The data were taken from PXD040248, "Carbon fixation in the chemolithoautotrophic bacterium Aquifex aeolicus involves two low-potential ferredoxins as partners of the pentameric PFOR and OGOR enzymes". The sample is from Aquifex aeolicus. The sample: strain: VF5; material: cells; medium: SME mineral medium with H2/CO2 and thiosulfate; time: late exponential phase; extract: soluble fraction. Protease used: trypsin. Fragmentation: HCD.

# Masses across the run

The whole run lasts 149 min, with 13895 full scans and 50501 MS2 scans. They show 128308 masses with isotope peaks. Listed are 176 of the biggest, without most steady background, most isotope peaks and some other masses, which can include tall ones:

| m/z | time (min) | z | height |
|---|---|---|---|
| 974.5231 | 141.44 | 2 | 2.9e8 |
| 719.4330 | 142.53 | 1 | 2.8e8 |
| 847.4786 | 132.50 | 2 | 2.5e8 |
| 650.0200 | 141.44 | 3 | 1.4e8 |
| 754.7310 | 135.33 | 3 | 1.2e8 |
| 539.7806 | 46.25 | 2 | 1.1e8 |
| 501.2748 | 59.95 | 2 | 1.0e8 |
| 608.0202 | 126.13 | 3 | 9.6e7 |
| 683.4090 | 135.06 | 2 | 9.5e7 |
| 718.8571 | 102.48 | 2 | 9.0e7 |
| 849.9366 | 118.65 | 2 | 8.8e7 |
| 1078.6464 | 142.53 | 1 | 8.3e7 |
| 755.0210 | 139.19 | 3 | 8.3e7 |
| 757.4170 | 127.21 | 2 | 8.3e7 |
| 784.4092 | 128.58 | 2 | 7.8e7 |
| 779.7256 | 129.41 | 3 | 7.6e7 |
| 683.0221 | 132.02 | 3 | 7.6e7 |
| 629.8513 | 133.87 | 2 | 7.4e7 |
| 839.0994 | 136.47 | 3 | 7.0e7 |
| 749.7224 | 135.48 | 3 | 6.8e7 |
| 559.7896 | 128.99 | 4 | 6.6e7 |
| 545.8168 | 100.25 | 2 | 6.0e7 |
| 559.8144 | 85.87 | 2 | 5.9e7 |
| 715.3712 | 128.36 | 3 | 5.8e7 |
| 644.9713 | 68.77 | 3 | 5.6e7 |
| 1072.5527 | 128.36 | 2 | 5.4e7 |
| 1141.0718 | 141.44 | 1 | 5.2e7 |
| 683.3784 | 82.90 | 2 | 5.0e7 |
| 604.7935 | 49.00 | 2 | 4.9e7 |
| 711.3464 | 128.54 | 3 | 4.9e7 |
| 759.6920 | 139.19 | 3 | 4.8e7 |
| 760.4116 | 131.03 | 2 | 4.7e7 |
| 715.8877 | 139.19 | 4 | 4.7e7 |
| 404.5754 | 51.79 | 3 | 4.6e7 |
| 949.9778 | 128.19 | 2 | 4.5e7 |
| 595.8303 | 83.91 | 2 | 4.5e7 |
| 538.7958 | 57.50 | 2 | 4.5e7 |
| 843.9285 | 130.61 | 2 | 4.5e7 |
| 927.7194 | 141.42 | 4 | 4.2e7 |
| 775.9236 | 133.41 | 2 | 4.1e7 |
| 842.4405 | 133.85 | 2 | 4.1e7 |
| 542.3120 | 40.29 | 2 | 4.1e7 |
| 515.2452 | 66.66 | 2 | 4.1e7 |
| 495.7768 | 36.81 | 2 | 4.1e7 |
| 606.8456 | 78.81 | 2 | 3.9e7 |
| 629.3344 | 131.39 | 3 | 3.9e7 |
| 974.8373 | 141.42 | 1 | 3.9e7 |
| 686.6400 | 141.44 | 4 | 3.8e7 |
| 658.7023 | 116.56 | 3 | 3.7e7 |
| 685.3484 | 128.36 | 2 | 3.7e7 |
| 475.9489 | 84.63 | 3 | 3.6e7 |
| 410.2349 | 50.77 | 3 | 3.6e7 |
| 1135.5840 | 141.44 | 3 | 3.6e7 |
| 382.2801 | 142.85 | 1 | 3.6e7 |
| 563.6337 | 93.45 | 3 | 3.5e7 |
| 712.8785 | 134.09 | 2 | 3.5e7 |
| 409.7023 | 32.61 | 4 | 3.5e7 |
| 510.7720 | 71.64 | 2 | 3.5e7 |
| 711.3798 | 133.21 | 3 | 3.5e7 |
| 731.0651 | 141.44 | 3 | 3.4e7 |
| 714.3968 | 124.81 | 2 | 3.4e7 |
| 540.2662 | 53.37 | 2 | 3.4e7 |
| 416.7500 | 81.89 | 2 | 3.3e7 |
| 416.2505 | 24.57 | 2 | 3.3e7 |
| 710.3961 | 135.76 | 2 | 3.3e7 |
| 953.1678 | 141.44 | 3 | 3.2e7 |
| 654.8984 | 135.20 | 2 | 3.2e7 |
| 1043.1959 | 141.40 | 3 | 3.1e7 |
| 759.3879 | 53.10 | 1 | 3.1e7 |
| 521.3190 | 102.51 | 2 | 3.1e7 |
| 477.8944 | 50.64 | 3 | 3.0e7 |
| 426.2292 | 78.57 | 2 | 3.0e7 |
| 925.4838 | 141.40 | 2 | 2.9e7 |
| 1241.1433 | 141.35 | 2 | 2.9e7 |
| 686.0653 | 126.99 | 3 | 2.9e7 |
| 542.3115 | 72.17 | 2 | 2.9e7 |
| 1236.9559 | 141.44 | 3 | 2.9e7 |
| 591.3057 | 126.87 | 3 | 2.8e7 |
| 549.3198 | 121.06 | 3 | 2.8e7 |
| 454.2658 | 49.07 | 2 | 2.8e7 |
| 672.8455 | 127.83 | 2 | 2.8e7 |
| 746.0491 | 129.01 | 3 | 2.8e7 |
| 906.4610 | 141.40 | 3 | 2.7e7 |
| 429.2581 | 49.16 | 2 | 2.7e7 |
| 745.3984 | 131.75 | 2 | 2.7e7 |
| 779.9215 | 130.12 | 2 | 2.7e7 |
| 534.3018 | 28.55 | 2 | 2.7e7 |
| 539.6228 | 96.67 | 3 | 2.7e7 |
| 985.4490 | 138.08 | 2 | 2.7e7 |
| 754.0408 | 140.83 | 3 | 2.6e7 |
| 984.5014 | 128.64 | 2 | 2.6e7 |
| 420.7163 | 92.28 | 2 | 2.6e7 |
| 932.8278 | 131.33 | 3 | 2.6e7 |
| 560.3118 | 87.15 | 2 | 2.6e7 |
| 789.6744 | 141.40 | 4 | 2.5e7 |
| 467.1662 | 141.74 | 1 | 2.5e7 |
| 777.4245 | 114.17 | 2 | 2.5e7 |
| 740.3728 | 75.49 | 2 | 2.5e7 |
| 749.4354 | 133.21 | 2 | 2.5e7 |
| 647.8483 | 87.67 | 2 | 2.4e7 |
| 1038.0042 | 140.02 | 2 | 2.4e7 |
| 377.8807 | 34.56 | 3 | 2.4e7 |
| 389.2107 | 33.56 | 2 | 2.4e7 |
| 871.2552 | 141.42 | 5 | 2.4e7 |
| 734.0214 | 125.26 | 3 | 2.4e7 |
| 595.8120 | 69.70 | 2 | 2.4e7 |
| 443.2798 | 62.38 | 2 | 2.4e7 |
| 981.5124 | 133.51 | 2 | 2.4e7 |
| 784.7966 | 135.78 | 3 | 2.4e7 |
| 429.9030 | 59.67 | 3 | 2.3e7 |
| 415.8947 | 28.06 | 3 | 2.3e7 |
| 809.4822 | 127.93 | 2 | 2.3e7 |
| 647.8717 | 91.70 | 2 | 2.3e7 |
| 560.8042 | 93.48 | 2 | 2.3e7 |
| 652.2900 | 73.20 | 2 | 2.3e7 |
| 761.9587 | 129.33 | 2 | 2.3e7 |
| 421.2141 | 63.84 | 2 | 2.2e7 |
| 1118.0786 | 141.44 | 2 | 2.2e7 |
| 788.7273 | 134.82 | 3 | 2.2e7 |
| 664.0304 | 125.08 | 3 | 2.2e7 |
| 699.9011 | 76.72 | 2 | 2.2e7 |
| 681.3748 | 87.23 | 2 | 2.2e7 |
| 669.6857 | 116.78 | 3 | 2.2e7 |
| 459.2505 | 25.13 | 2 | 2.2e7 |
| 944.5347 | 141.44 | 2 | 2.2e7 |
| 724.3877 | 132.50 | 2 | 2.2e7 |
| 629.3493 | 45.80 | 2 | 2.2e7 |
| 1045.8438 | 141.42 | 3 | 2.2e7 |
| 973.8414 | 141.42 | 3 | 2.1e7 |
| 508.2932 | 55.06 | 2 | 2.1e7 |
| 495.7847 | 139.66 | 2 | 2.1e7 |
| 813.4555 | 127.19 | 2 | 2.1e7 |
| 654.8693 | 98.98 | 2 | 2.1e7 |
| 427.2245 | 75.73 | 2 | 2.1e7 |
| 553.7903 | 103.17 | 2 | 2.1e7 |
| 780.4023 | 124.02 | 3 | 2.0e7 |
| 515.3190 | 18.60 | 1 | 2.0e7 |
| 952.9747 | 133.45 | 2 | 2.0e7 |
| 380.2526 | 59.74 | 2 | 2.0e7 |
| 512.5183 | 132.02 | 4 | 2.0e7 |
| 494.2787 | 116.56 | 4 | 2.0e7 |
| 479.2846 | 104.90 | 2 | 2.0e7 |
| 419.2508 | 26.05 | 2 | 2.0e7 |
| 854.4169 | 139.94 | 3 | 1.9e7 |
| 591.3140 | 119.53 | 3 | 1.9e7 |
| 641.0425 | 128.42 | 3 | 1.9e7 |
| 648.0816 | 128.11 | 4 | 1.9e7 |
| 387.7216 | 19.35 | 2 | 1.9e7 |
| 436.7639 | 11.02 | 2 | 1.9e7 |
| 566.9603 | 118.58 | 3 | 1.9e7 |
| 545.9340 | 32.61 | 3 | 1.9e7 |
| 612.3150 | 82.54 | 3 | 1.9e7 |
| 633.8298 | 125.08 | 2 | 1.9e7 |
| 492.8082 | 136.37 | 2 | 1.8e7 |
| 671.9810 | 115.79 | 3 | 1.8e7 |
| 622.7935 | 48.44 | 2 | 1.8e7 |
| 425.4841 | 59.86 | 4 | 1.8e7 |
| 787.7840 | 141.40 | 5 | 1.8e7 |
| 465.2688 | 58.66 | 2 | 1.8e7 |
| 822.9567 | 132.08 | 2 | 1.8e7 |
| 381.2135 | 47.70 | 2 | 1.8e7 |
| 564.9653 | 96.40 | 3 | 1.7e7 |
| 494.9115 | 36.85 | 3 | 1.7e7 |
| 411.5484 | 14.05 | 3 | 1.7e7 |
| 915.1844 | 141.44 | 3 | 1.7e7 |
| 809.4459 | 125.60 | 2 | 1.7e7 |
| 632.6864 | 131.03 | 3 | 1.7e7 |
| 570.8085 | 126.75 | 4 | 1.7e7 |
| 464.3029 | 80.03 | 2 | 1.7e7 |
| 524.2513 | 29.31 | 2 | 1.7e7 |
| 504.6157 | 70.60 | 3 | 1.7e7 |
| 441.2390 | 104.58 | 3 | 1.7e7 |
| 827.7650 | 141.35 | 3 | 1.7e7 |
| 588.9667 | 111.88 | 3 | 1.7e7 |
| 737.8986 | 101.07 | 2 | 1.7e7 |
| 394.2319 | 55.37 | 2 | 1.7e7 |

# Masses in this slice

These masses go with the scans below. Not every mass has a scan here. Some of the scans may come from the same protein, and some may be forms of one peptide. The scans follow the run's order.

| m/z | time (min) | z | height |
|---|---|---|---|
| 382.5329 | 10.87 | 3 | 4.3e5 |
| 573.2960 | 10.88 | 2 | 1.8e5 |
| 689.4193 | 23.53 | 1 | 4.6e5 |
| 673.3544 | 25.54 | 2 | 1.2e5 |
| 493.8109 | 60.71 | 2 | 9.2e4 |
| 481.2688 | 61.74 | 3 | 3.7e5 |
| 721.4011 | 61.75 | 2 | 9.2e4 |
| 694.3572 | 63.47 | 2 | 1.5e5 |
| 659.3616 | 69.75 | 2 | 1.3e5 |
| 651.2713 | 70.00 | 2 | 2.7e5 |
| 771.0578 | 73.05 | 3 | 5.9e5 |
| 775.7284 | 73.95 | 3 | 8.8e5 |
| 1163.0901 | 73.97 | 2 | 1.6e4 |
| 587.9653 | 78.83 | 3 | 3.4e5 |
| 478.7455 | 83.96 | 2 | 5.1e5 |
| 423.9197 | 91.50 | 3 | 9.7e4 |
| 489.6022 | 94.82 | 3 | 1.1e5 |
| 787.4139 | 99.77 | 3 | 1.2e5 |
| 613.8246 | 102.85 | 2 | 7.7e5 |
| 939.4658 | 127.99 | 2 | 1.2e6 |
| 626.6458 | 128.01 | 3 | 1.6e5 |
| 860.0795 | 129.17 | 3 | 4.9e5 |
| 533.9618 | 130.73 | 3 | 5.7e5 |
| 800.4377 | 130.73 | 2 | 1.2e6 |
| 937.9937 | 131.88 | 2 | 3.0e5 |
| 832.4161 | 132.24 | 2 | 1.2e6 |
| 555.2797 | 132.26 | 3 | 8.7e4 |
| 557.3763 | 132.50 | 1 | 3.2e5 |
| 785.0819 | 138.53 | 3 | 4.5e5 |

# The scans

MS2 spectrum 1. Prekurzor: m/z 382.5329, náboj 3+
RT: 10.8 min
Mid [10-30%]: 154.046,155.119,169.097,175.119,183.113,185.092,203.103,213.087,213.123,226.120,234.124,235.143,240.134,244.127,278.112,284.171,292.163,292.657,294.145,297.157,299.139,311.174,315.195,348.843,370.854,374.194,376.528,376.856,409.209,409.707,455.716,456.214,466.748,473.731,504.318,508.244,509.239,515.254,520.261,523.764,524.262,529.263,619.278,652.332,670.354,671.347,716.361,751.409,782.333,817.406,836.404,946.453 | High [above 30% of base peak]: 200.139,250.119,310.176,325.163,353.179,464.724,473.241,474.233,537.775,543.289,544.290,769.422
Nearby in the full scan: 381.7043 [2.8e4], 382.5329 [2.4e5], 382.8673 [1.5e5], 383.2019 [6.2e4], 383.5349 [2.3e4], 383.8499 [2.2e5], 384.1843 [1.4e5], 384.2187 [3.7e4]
Suggested sequence: AKETDKYYK
Chance of being right: 99%
From: Cytokinin riboside 5'-monophosphate phosphoribohydrolase (aq_1884, O67726)
Ion assignments: {"183.113": "b2-NH3", "200.139": "b2", "292.163": "y2-H2O", "292.657": "y4-NH3²⁺", "310.176": "y2", "311.174": "b3-H2O", "376.528": "prec-H2O³⁺", "376.856": "prec-NH3³⁺", "409.209": "y6²⁺", "409.707": "b7-H2O²⁺", "456.214": "y3-NH3", "464.724": "y7-H2O²⁺", "473.241": "y3", "473.731": "y7²⁺", "529.263": "y8-NH3²⁺", "537.775": "y8²⁺", "716.361": "y5", "817.406": "y6", "836.404": "b7", "946.453": "y7"}

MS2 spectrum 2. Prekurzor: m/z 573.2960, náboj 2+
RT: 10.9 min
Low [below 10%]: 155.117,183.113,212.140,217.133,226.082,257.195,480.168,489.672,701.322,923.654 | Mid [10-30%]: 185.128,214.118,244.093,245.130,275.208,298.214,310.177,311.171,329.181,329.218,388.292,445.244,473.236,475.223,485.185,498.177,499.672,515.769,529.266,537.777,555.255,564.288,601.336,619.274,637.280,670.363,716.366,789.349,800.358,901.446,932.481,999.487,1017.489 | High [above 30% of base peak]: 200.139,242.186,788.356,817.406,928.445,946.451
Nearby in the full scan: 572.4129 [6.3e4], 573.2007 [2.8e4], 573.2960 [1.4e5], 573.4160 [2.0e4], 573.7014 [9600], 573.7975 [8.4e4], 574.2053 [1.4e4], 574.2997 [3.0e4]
Same neutral mass as scan 1, at another charge and at about the same time. Shared peaks include that scan's b2, y2, y3, y5, y6, y7 and y8²⁺.
Suggested sequence: AKETDKYYK
Chance of being right: 99%
From: Cytokinin riboside 5'-monophosphate phosphoribohydrolase (aq_1884, O67726)
Ion assignments: {"183.113": "b2-NH3", "200.139": "b2", "310.177": "y2", "311.171": "b3-H2O", "329.181": "b3", "473.236": "y3", "529.266": "y8-NH3²⁺", "537.777": "y8²⁺", "564.288": "prec-H2O²⁺", "601.336": "y4", "716.366": "y5", "817.406": "y6", "928.445": "y7-H2O", "946.451": "y7", "999.487": "b8"}

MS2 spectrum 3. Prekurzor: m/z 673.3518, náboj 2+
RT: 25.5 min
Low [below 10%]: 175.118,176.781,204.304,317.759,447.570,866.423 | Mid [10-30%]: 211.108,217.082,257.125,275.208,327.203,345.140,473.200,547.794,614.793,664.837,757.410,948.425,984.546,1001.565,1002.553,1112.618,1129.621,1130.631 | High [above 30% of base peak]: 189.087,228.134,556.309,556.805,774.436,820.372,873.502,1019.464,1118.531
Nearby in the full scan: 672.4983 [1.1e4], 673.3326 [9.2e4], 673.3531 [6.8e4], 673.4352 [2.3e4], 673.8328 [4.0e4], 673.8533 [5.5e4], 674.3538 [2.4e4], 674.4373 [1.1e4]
Suggested sequence: SEQQVQELEKK
Chance of being right: 99%
From: Transcription termination/antitermination protein NusG (nusG, O67757)
Ion assignments: {"189.087": "a2", "217.082": "b2", "257.125": "int(QQ)", "275.208": "y2", "345.140": "b3", "473.200": "b4", "556.309": "y9-H2O²⁺", "556.805": "y9-NH3²⁺", "664.837": "prec-NH3²⁺", "757.410": "y6-NH3", "774.436": "y6", "873.502": "y7", "1001.565": "y8", "1129.621": "y9", "1130.631": "y9 iso1"}
Probably mixed in: VQVAQSEEEAQK, charge 2, m/z 673.33; its peaks: b2 228.134, b3 327.203, y7 820.372, y8 948.425, y9 1019.464, y10 1118.531

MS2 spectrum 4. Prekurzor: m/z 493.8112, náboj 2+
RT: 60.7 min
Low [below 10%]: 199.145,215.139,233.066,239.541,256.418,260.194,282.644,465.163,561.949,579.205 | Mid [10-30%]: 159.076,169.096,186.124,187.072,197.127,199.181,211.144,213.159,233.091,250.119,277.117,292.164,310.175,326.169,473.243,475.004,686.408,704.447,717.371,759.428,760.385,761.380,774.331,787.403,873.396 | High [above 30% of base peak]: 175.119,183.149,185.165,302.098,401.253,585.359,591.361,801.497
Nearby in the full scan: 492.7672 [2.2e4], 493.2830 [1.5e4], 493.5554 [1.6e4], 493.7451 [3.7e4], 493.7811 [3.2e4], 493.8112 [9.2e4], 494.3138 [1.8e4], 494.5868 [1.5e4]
Suggested sequence: GKPIGIVFR
Chance of being right: 98%
From: CBS domain-containing protein (aq_040, O66456)
Ion assignments: {"169.096": "b2-NH3", "175.119": "y1", "186.124": "b2", "401.253": "y7²⁺", "591.361": "y5", "704.447": "y6", "801.497": "y7"}

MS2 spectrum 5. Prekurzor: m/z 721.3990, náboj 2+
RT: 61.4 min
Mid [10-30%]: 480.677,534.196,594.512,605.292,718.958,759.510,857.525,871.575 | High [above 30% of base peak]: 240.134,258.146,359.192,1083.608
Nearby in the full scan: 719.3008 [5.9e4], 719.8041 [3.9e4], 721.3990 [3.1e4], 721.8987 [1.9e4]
Suggested sequence: EKTPEAVQVLAEK
Chance of being right: 90%
From: Uncharacterized protein aq_1873 (aq_1873, O67720)
Ion assignments: {"240.134": "b2-H2O", "258.146": "b2", "359.192": "b3", "857.525": "y8", "1083.608": "y10"}

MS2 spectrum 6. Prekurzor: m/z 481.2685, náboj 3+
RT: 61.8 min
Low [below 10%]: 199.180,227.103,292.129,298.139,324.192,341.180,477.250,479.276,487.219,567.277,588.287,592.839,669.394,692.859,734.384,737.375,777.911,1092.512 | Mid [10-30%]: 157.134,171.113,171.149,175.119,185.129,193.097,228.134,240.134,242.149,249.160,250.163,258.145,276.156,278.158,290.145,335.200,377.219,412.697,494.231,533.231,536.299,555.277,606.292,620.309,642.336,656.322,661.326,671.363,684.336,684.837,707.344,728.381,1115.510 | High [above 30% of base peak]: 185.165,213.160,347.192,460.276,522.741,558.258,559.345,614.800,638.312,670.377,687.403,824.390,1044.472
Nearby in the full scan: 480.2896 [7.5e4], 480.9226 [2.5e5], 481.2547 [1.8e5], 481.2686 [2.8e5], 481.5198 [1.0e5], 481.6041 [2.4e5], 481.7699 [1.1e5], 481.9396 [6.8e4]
Suggested sequence: EKTPEAVQVLAEK
Chance of being right: 99%
From: Uncharacterized protein aq_1873 (aq_1873, O67720)
Ion assignments: {"240.134": "b2-H2O", "258.145": "b2", "276.156": "y2", "298.139": "int(PEA)", "335.200": "y6-H2O²⁺", "341.180": "b3-H2O", "347.192": "y3", "460.276": "y4", "559.345": "y5", "567.277": "b5-H2O", "638.312": "b6-H2O", "656.322": "b6", "669.394": "y6-H2O", "670.377": "y6-NH3", "687.403": "y6", "737.375": "b7-H2O"}
Probably mixed in: VILAGYYKNEDR, charge 3, m/z 480.92; its peaks: y1 175.119, b2 213.160, y2 290.145, y4 533.231, y5 661.326, y6 824.390, y8 1044.472, y9 1115.510

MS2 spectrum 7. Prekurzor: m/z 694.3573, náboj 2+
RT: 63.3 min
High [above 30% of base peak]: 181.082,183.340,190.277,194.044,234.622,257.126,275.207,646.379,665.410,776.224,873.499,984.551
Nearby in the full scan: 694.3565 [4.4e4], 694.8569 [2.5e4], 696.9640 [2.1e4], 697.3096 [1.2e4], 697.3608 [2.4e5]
Suggested sequence: (ac)-SEQQVQELEKK
Chance of being right: 90%
From: Transcription termination/antitermination protein NusG (nusG, O67757)
Ion assignments: {"257.126": "int(QQ)", "275.207": "y2", "646.379": "y5", "873.499": "y7", "984.551": "y8-NH3"}

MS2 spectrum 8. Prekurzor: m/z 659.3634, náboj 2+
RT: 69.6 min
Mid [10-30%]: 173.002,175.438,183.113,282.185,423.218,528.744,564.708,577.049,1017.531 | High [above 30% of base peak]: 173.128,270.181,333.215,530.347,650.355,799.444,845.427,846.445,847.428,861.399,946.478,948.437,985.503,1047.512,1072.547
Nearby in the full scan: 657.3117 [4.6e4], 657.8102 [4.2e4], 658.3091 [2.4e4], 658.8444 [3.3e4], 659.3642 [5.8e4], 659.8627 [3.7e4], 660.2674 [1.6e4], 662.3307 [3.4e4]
Suggested sequence: no confident match

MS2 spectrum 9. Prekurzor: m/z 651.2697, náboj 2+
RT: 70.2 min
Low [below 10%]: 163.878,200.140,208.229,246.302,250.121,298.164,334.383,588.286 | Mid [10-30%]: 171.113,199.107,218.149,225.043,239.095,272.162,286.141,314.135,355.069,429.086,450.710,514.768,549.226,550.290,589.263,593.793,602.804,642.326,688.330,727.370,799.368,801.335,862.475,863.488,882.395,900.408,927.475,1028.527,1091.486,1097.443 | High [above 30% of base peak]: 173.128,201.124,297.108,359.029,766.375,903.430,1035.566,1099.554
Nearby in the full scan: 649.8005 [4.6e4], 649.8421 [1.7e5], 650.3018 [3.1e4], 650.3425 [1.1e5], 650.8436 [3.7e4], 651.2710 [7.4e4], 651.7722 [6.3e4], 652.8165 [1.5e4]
Suggested sequence: no confident match

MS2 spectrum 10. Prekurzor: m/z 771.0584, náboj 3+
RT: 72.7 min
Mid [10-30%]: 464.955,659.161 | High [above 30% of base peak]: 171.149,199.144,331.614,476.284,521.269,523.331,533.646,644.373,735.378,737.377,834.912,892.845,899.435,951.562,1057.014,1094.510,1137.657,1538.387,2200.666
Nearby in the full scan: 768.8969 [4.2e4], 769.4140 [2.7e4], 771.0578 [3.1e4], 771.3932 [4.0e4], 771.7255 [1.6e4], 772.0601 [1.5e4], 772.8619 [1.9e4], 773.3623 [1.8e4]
Suggested sequence: VVESVEGDTC(cam)VNAPPISKPGQK
Chance of being right: 60%
Alternative assignments: anything else (prob. 40%)
From: Transcription termination/antitermination protein NusG (nusG, O67757), if the peptide is right
Ion assignments: {"171.149": "a2", "199.144": "b2", "476.284": "y9²⁺", "644.373": "y6", "834.912": "y16²⁺", "899.435": "y17²⁺", "951.562": "y9", "1057.014": "y20²⁺"}

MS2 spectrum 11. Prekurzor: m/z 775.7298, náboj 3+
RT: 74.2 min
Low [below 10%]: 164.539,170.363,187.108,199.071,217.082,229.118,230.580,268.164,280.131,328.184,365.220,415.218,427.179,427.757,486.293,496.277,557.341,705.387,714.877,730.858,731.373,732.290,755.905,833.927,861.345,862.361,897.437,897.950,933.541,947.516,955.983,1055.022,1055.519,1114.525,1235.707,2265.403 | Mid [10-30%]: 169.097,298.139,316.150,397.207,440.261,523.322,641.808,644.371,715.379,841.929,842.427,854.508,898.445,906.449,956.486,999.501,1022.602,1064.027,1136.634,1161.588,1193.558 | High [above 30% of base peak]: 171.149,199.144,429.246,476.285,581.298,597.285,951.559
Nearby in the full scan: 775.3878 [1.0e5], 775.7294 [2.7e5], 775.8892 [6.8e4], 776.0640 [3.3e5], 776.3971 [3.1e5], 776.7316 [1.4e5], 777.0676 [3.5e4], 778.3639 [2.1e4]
Suggested sequence: VVESVEGDTC(pam)VNAPPISKPGQK
Chance of being right: 90%
From: Transcription termination/antitermination protein NusG (nusG, O67757)
Ion assignments: {"169.097": "int(AP)", "171.149": "a2", "187.108": "int(SV)", "199.071": "int(ES-H2O)", "199.144": "b2", "217.082": "int(ES)", "229.118": "int(VE)", "298.139": "int(VES-H2O)", "316.150": "int(VES)", "328.184": "b3", "397.207": "b4-H2O", "415.218": "b4", "427.757": "y8²⁺", "429.246": "y4", "476.285": "y9²⁺", "496.277": "b5-H2O", "523.322": "int(PPISK)", "557.341": "y5", "644.371": "y6", "705.387": "y13²⁺", "755.905": "y14²⁺", "841.929": "y16²⁺", "842.427": "y16²⁺ iso1", "854.508": "y8", "897.437": "y17-H2O²⁺", "906.449": "y17²⁺", "933.541": "y9-H2O", "951.559": "y9", "955.983": "y18²⁺", "956.486": "y18²⁺ iso1", "999.501": "y19²⁺", "1022.602": "y10", "1055.022": "y20-H2O²⁺", "1055.519": "y20-H2O²⁺ iso1", "1064.027": "y20²⁺", "1136.634": "y11", "1235.707": "y12"}

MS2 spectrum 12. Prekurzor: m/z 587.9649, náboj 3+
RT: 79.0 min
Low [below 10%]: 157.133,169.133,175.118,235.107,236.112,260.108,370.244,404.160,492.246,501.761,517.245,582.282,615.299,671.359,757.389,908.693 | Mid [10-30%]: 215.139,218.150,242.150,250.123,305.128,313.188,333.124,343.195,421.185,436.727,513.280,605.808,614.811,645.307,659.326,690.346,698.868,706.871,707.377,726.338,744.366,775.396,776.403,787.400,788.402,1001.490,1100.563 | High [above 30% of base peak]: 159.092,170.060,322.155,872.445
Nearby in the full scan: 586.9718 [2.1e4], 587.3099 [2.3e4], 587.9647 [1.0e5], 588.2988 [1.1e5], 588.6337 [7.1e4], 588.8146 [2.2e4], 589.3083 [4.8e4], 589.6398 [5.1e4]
Suggested sequence: WYALQVEPGKENEAK
Chance of being right: 99%
From: Transcription termination/antitermination protein NusG (nusG, O67757)
Ion assignments: {"159.092": "immonium W", "218.150": "y2", "235.107": "int(YA)", "242.150": "int(LQ)", "313.188": "int(ALQ)", "322.155": "a2", "421.185": "b3", "436.727": "y8²⁺", "492.246": "y9-H2O²⁺", "582.282": "prec-NH3³⁺", "605.808": "y11-H2O²⁺", "614.811": "y11²⁺", "645.307": "b5-NH3", "671.359": "y12²⁺", "706.871": "y13²⁺", "744.366": "b6-NH3", "757.389": "y7-H2O", "775.396": "y7", "788.402": "y14²⁺", "872.445": "y8", "1001.490": "y9", "1100.563": "y10"}

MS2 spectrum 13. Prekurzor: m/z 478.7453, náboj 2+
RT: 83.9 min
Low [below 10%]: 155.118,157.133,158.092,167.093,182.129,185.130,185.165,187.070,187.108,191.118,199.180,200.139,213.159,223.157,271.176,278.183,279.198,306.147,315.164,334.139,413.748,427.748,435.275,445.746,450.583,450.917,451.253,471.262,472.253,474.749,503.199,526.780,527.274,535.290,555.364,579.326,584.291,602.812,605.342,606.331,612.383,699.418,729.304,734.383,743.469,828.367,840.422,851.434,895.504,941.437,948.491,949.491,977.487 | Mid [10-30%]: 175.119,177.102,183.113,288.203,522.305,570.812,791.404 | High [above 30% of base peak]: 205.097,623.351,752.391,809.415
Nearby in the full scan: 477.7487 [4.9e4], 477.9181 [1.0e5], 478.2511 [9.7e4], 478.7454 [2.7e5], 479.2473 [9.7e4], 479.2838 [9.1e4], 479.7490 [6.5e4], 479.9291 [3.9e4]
Suggested sequence: FGETSFLR
Chance of being right: 99%
From: Cytokinin riboside 5'-monophosphate phosphoribohydrolase (aq_1884, O67726)
Ion assignments: {"158.092": "y1-NH3", "175.119": "y1", "177.102": "a2", "187.070": "int(GE)", "205.097": "b2", "271.176": "y2-NH3", "288.203": "y2", "306.147": "a3", "334.139": "b3", "435.275": "y3", "522.305": "y4", "605.342": "y5-H2O", "623.351": "y5", "734.383": "y6-H2O", "752.391": "y6", "791.404": "y7-H2O", "809.415": "y7"}

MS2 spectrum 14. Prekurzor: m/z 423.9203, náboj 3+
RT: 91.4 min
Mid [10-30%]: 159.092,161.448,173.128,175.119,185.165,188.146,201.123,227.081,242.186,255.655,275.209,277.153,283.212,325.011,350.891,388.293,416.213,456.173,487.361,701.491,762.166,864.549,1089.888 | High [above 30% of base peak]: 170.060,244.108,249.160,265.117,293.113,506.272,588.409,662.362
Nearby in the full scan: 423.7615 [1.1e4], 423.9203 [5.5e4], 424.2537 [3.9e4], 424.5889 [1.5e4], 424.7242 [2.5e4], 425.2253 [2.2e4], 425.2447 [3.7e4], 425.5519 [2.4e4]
Suggested sequence: IYEYLTVLKK
Chance of being right: 99%
From: CBS domain-containing protein (aq_040, O66456)
Ion assignments: {"249.160": "a2", "275.209": "y2", "277.153": "b2", "388.293": "y3", "487.361": "y4", "588.409": "y5", "701.491": "y6", "864.549": "y7"}

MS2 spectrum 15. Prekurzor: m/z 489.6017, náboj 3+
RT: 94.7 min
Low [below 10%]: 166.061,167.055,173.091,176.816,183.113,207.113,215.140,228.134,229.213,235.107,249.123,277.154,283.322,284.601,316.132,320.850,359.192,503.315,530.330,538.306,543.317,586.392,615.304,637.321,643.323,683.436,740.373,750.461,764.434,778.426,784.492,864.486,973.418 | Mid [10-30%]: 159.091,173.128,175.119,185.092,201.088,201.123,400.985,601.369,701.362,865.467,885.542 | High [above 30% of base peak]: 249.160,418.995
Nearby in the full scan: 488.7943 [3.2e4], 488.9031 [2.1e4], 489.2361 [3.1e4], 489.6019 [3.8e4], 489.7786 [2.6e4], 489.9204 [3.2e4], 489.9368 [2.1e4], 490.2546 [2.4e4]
Suggested sequence: none found

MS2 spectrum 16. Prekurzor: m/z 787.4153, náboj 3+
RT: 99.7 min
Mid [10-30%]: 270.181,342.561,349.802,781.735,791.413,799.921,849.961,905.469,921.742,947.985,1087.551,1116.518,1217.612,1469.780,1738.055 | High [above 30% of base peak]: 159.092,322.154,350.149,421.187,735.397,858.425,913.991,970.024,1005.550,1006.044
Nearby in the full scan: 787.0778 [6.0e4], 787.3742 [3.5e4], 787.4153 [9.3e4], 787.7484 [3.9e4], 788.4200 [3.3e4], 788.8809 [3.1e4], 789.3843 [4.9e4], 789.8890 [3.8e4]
Suggested sequence: WYALQVEPGKENEAKENLLK as its M+1 isotope
Chance of being right: 60%
Alternative assignments: anything else (prob. 40%)
From: Transcription termination/antitermination protein NusG (nusG, O67757), if the peptide is right
Ion assignments: {"159.092": "immonium W", "322.154": "a2", "350.149": "b2", "421.187": "b3", "735.397": "y13²⁺", "791.413": "y14-NH3²⁺", "799.921": "y14²⁺", "970.024": "y17²⁺", "1005.550": "y18²⁺", "1006.044": "y18²⁺ iso1", "1469.780": "y13"}

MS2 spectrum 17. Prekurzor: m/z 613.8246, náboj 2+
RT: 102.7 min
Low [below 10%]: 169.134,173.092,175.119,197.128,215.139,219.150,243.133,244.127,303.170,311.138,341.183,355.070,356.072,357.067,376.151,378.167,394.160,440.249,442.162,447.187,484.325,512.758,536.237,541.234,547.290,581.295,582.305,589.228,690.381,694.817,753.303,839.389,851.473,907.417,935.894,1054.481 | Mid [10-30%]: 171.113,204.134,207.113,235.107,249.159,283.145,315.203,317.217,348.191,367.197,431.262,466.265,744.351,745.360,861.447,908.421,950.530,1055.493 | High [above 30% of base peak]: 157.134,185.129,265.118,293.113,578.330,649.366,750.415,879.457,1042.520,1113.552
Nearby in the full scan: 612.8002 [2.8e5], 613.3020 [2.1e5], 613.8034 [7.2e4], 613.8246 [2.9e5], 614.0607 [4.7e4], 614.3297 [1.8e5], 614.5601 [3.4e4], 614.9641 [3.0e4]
Suggested sequence: LAYETAFNLGK
Chance of being right: 99%
From: Cytokinin riboside 5'-monophosphate phosphoribohydrolase (aq_1884, O67726)
Ion assignments: {"157.134": "a2", "173.092": "int(TA)", "185.129": "b2", "204.134": "y2", "207.113": "int(AY-CO)", "235.107": "int(AY)", "265.118": "int(YE-CO)", "293.113": "int(YE)", "317.217": "y3", "348.191": "b3", "367.197": "y7-NH3²⁺", "376.151": "int(YET-H2O)", "394.160": "int(YET)", "431.262": "y4", "512.758": "y9-H2O²⁺", "578.330": "y5", "649.366": "y6", "750.415": "y7", "861.447": "y8-H2O", "879.457": "y8", "1042.520": "y9", "1113.552": "y10"}
Probably mixed in: AVFYYDVYGK, charge 2, m/z 612.80; its peaks: b2 171.113, y4 466.265, y5 581.295, y7 907.417, y8 1054.481

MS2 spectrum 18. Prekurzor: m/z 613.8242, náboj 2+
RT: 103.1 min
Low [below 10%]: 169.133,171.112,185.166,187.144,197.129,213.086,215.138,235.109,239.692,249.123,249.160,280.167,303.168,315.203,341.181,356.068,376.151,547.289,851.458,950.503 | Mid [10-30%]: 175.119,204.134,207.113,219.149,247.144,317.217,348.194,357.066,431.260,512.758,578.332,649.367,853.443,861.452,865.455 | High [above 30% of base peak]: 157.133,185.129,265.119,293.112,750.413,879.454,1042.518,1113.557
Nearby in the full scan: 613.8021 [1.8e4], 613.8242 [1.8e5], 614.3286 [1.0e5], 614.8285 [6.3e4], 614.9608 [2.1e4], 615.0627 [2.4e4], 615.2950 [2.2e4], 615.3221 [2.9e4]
The same precursor as scan 17 and at about the same time. Shared peaks include that scan's y3, y4, y5, y6, y7, y8, y9 and y10.
Suggested sequence: LAYETAFNLGK
Chance of being right: 99%
From: Cytokinin riboside 5'-monophosphate phosphoribohydrolase (aq_1884, O67726)
Ion assignments: {"157.133": "a2", "171.112": "int(LG)", "185.129": "b2", "204.134": "y2", "207.113": "int(AY-CO)", "235.109": "int(AY)", "265.119": "int(YE-CO)", "293.112": "int(YE)", "317.217": "y3", "348.194": "b3", "431.260": "y4", "512.758": "y9-H2O²⁺", "578.332": "y5", "649.367": "y6", "750.413": "y7", "861.452": "y8-H2O", "879.454": "y8", "1042.518": "y9", "1113.557": "y10"}

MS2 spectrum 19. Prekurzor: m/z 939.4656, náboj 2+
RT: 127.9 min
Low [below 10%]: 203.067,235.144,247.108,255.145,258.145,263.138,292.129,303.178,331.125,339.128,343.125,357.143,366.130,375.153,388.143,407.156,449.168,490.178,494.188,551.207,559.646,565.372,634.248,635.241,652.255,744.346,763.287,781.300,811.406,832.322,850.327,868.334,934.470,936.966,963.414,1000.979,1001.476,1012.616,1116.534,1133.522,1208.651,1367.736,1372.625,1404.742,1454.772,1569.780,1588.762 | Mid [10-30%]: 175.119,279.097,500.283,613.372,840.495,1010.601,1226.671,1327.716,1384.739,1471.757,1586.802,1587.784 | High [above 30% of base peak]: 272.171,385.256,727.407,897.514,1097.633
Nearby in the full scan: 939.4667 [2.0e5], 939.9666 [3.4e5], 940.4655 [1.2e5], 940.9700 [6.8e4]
Suggested sequence: GAYDSGTESIGLNIDIPR
Chance of being right: 99%
From: Cytokinin riboside 5'-monophosphate phosphoribohydrolase (aq_1884, O67726)
Ion assignments: {"175.119": "y1", "203.067": "int(DS)", "255.145": "y2-NH3", "258.145": "int(SIG)", "272.171": "y2", "279.097": "int(YD)", "292.129": "b3", "366.130": "int(YDS)", "375.153": "int(SGTE)", "385.256": "y3", "407.156": "b4", "494.188": "b5", "500.283": "y4", "551.207": "b6", "613.372": "y5", "634.248": "b7-H2O", "652.255": "b7", "727.407": "y6", "763.287": "b8-H2O", "781.300": "b8", "840.495": "y7", "850.327": "b9-H2O", "868.334": "b9", "897.514": "y8", "963.414": "b10-H2O", "1010.601": "y9", "1097.633": "y10", "1133.522": "b12-H2O", "1208.651": "y11-H2O", "1226.671": "y11", "1327.716": "y12", "1384.739": "y13", "1471.757": "y14", "1569.780": "y15-NH3", "1586.802": "y15", "1588.762": "b16-H2O"}

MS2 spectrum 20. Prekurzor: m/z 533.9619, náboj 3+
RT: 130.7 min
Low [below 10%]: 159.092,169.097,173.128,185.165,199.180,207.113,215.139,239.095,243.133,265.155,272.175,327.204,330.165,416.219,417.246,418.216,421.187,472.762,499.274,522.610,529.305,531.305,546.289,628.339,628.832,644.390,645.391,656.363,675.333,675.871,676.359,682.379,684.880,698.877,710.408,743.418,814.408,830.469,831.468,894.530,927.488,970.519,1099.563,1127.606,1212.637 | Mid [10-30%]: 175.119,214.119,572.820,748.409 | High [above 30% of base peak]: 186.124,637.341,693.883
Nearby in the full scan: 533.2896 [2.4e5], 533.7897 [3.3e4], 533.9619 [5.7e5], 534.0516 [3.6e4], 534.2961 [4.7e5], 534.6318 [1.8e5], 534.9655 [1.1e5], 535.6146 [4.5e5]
Suggested sequence: NVLESIIREEIER
Chance of being right: 99%
From: Uncharacterized protein aq_1873 (aq_1873, O67720)
Ion assignments: {"175.119": "y1", "186.124": "a2", "214.119": "b2", "215.139": "int(LE-CO)", "243.133": "int(LE)", "327.204": "b3", "330.165": "int(LES)", "416.219": "y6²⁺", "417.246": "y3", "472.762": "y7²⁺", "529.305": "y8²⁺", "546.289": "y4", "572.820": "y9²⁺", "628.339": "y10-H2O²⁺", "628.832": "y10-NH3²⁺", "637.341": "y10²⁺", "656.363": "b6", "675.333": "y5", "684.880": "y11-H2O²⁺", "693.883": "y11²⁺", "743.418": "y12²⁺", "814.408": "y6-NH3", "927.488": "y7-NH3", "1127.606": "y9-NH3"}
Probably mixed in: AYWIIGWR, charge 2, m/z 532.79; its peaks: b3 421.187, y4 531.305, y5 644.390, y6 830.469

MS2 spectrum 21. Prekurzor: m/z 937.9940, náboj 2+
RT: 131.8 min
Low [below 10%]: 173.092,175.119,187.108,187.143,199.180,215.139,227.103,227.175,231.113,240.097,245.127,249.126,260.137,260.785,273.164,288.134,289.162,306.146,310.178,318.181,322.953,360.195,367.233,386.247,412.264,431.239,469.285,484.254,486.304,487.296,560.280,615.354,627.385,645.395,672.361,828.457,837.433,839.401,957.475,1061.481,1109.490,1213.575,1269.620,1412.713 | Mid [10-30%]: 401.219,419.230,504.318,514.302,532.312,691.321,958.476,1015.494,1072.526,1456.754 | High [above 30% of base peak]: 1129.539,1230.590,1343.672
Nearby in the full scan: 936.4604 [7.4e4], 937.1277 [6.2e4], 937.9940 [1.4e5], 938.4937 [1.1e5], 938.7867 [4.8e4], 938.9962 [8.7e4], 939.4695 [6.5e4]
Suggested sequence: LGFTIITGGGPGIMEAANR
Chance of being right: 99%
From: Cytokinin riboside 5'-monophosphate phosphoribohydrolase (aq_1884, O67726)
Ion assignments: {"175.119": "y1", "187.143": "int(TI-CO)", "199.180": "int(II-CO)", "215.139": "int(TI)", "227.175": "int(II)", "288.134": "int(GFT-H2O)", "289.162": "y2", "306.146": "int(GFT)", "318.181": "b3", "360.195": "y3", "401.219": "b4-H2O", "419.230": "b4", "431.239": "y4", "504.318": "a5", "514.302": "b5-H2O", "532.312": "b5", "560.280": "y5", "627.385": "b6-H2O", "645.395": "b6", "691.321": "y6", "958.476": "y9", "1015.494": "y10", "1072.526": "y11", "1129.539": "y12", "1213.575": "y13-NH3", "1230.590": "y13", "1343.672": "y14", "1456.754": "y15"}

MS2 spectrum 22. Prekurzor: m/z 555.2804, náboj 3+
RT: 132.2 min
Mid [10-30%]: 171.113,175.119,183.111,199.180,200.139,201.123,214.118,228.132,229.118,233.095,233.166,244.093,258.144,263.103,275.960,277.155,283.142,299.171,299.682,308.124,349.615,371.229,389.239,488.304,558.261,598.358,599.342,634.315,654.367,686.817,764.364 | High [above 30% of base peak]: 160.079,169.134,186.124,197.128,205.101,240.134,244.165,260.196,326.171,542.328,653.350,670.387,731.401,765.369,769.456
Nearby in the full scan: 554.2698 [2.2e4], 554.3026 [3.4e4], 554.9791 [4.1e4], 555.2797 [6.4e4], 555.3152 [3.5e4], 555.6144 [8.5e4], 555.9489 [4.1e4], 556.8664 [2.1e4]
Suggested sequence: MTPVELDFDQVEKI
Chance of being right: 90%
From: Transcription termination/antitermination protein NusG (nusG, O67757)
Ion assignments: {"205.101": "a2", "233.095": "b2", "260.196": "y2", "299.682": "y5-H2O²⁺", "326.171": "int(PVE)", "371.229": "y3-H2O", "389.239": "y3", "488.304": "y4", "558.261": "b5", "598.358": "y5-H2O", "599.342": "y5-NH3", "731.401": "y6"}

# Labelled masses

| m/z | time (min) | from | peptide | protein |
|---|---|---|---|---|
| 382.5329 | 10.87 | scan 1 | AKETDKYYK | Cytokinin riboside 5'-monophosphate phosphoribohydrolase (O67726) |
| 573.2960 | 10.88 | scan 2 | AKETDKYYK | Cytokinin riboside 5'-monophosphate phosphoribohydrolase (O67726) |
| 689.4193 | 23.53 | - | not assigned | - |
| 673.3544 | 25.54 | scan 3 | SEQQVQELEKK | nusG |
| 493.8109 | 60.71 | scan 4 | GKPIGIVFR | CBS domain-containing protein (O66456) |
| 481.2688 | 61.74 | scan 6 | EKTPEAVQVLAEK | aq_1873 |
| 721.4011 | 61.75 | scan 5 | EKTPEAVQVLAEK | aq_1873 |
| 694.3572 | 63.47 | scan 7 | (ac)-SEQQVQELEKK | nusG |
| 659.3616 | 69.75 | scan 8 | not assigned | - |
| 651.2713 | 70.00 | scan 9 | not assigned | - |
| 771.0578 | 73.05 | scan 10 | VVESVEGDTC(cam)VNAPPISKPGQK (uncertain) | nusG, if the peptide is right |
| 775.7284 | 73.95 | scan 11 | VVESVEGDTC(pam)VNAPPISKPGQK | nusG |
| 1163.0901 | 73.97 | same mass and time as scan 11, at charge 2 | VVESVEGDTC(pam)VNAPPISKPGQK | nusG |
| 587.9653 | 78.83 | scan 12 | WYALQVEPGKENEAK | nusG |
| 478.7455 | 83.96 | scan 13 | FGETSFLR | Cytokinin riboside 5'-monophosphate phosphoribohydrolase (O67726) |
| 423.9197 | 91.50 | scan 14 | IYEYLTVLKK | CBS domain-containing protein (O66456) |
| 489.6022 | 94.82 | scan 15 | not assigned | - |
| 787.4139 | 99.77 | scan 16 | WYALQVEPGKENEAKENLLK as its M+1 isotope (uncertain) | nusG, if the peptide is right |
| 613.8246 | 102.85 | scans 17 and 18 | LAYETAFNLGK | Cytokinin riboside 5'-monophosphate phosphoribohydrolase (O67726) |
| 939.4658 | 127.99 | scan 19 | GAYDSGTESIGLNIDIPR | Cytokinin riboside 5'-monophosphate phosphoribohydrolase (O67726) |
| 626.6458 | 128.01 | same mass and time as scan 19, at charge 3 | GAYDSGTESIGLNIDIPR | Cytokinin riboside 5'-monophosphate phosphoribohydrolase (O67726) |
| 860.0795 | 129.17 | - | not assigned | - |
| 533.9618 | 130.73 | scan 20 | NVLESIIREEIER | aq_1873 |
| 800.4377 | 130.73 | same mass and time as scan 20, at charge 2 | NVLESIIREEIER | aq_1873 |
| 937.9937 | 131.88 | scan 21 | LGFTIITGGGPGIMEAANR | Cytokinin riboside 5'-monophosphate phosphoribohydrolase (O67726) |
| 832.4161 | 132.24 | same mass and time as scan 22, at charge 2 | MTPVELDFDQVEKI | nusG |
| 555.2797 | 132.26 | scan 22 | MTPVELDFDQVEKI | nusG |
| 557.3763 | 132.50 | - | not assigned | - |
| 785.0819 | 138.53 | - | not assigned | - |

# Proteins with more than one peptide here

- Scans 1, 2, 13, 17, 18, 19 and 21: 5 peptides of Cytokinin riboside 5'-monophosphate phosphoribohydrolase (aq_1884, O67726). These scans cover residues 51-107 and 228-235 of its 250 residues.
- Scans 3, 7, 11, 12 and 22: 4 peptides of Transcription termination/antitermination protein NusG (nusG, O67757). These scans cover residues 2-27, 95-116 and 235-248 of its 248 residues. Scans 10 and 16 may belong here too.
- Scans 4 and 14: 2 peptides of CBS domain-containing protein (aq_040, O66456). These scans cover residues 15-33 of its 406 residues.
- Scans 5, 6 and 20: 2 peptides of Uncharacterized protein aq_1873 (aq_1873, O67720). These scans cover residues 319-331 and 367-379 of its 407 residues.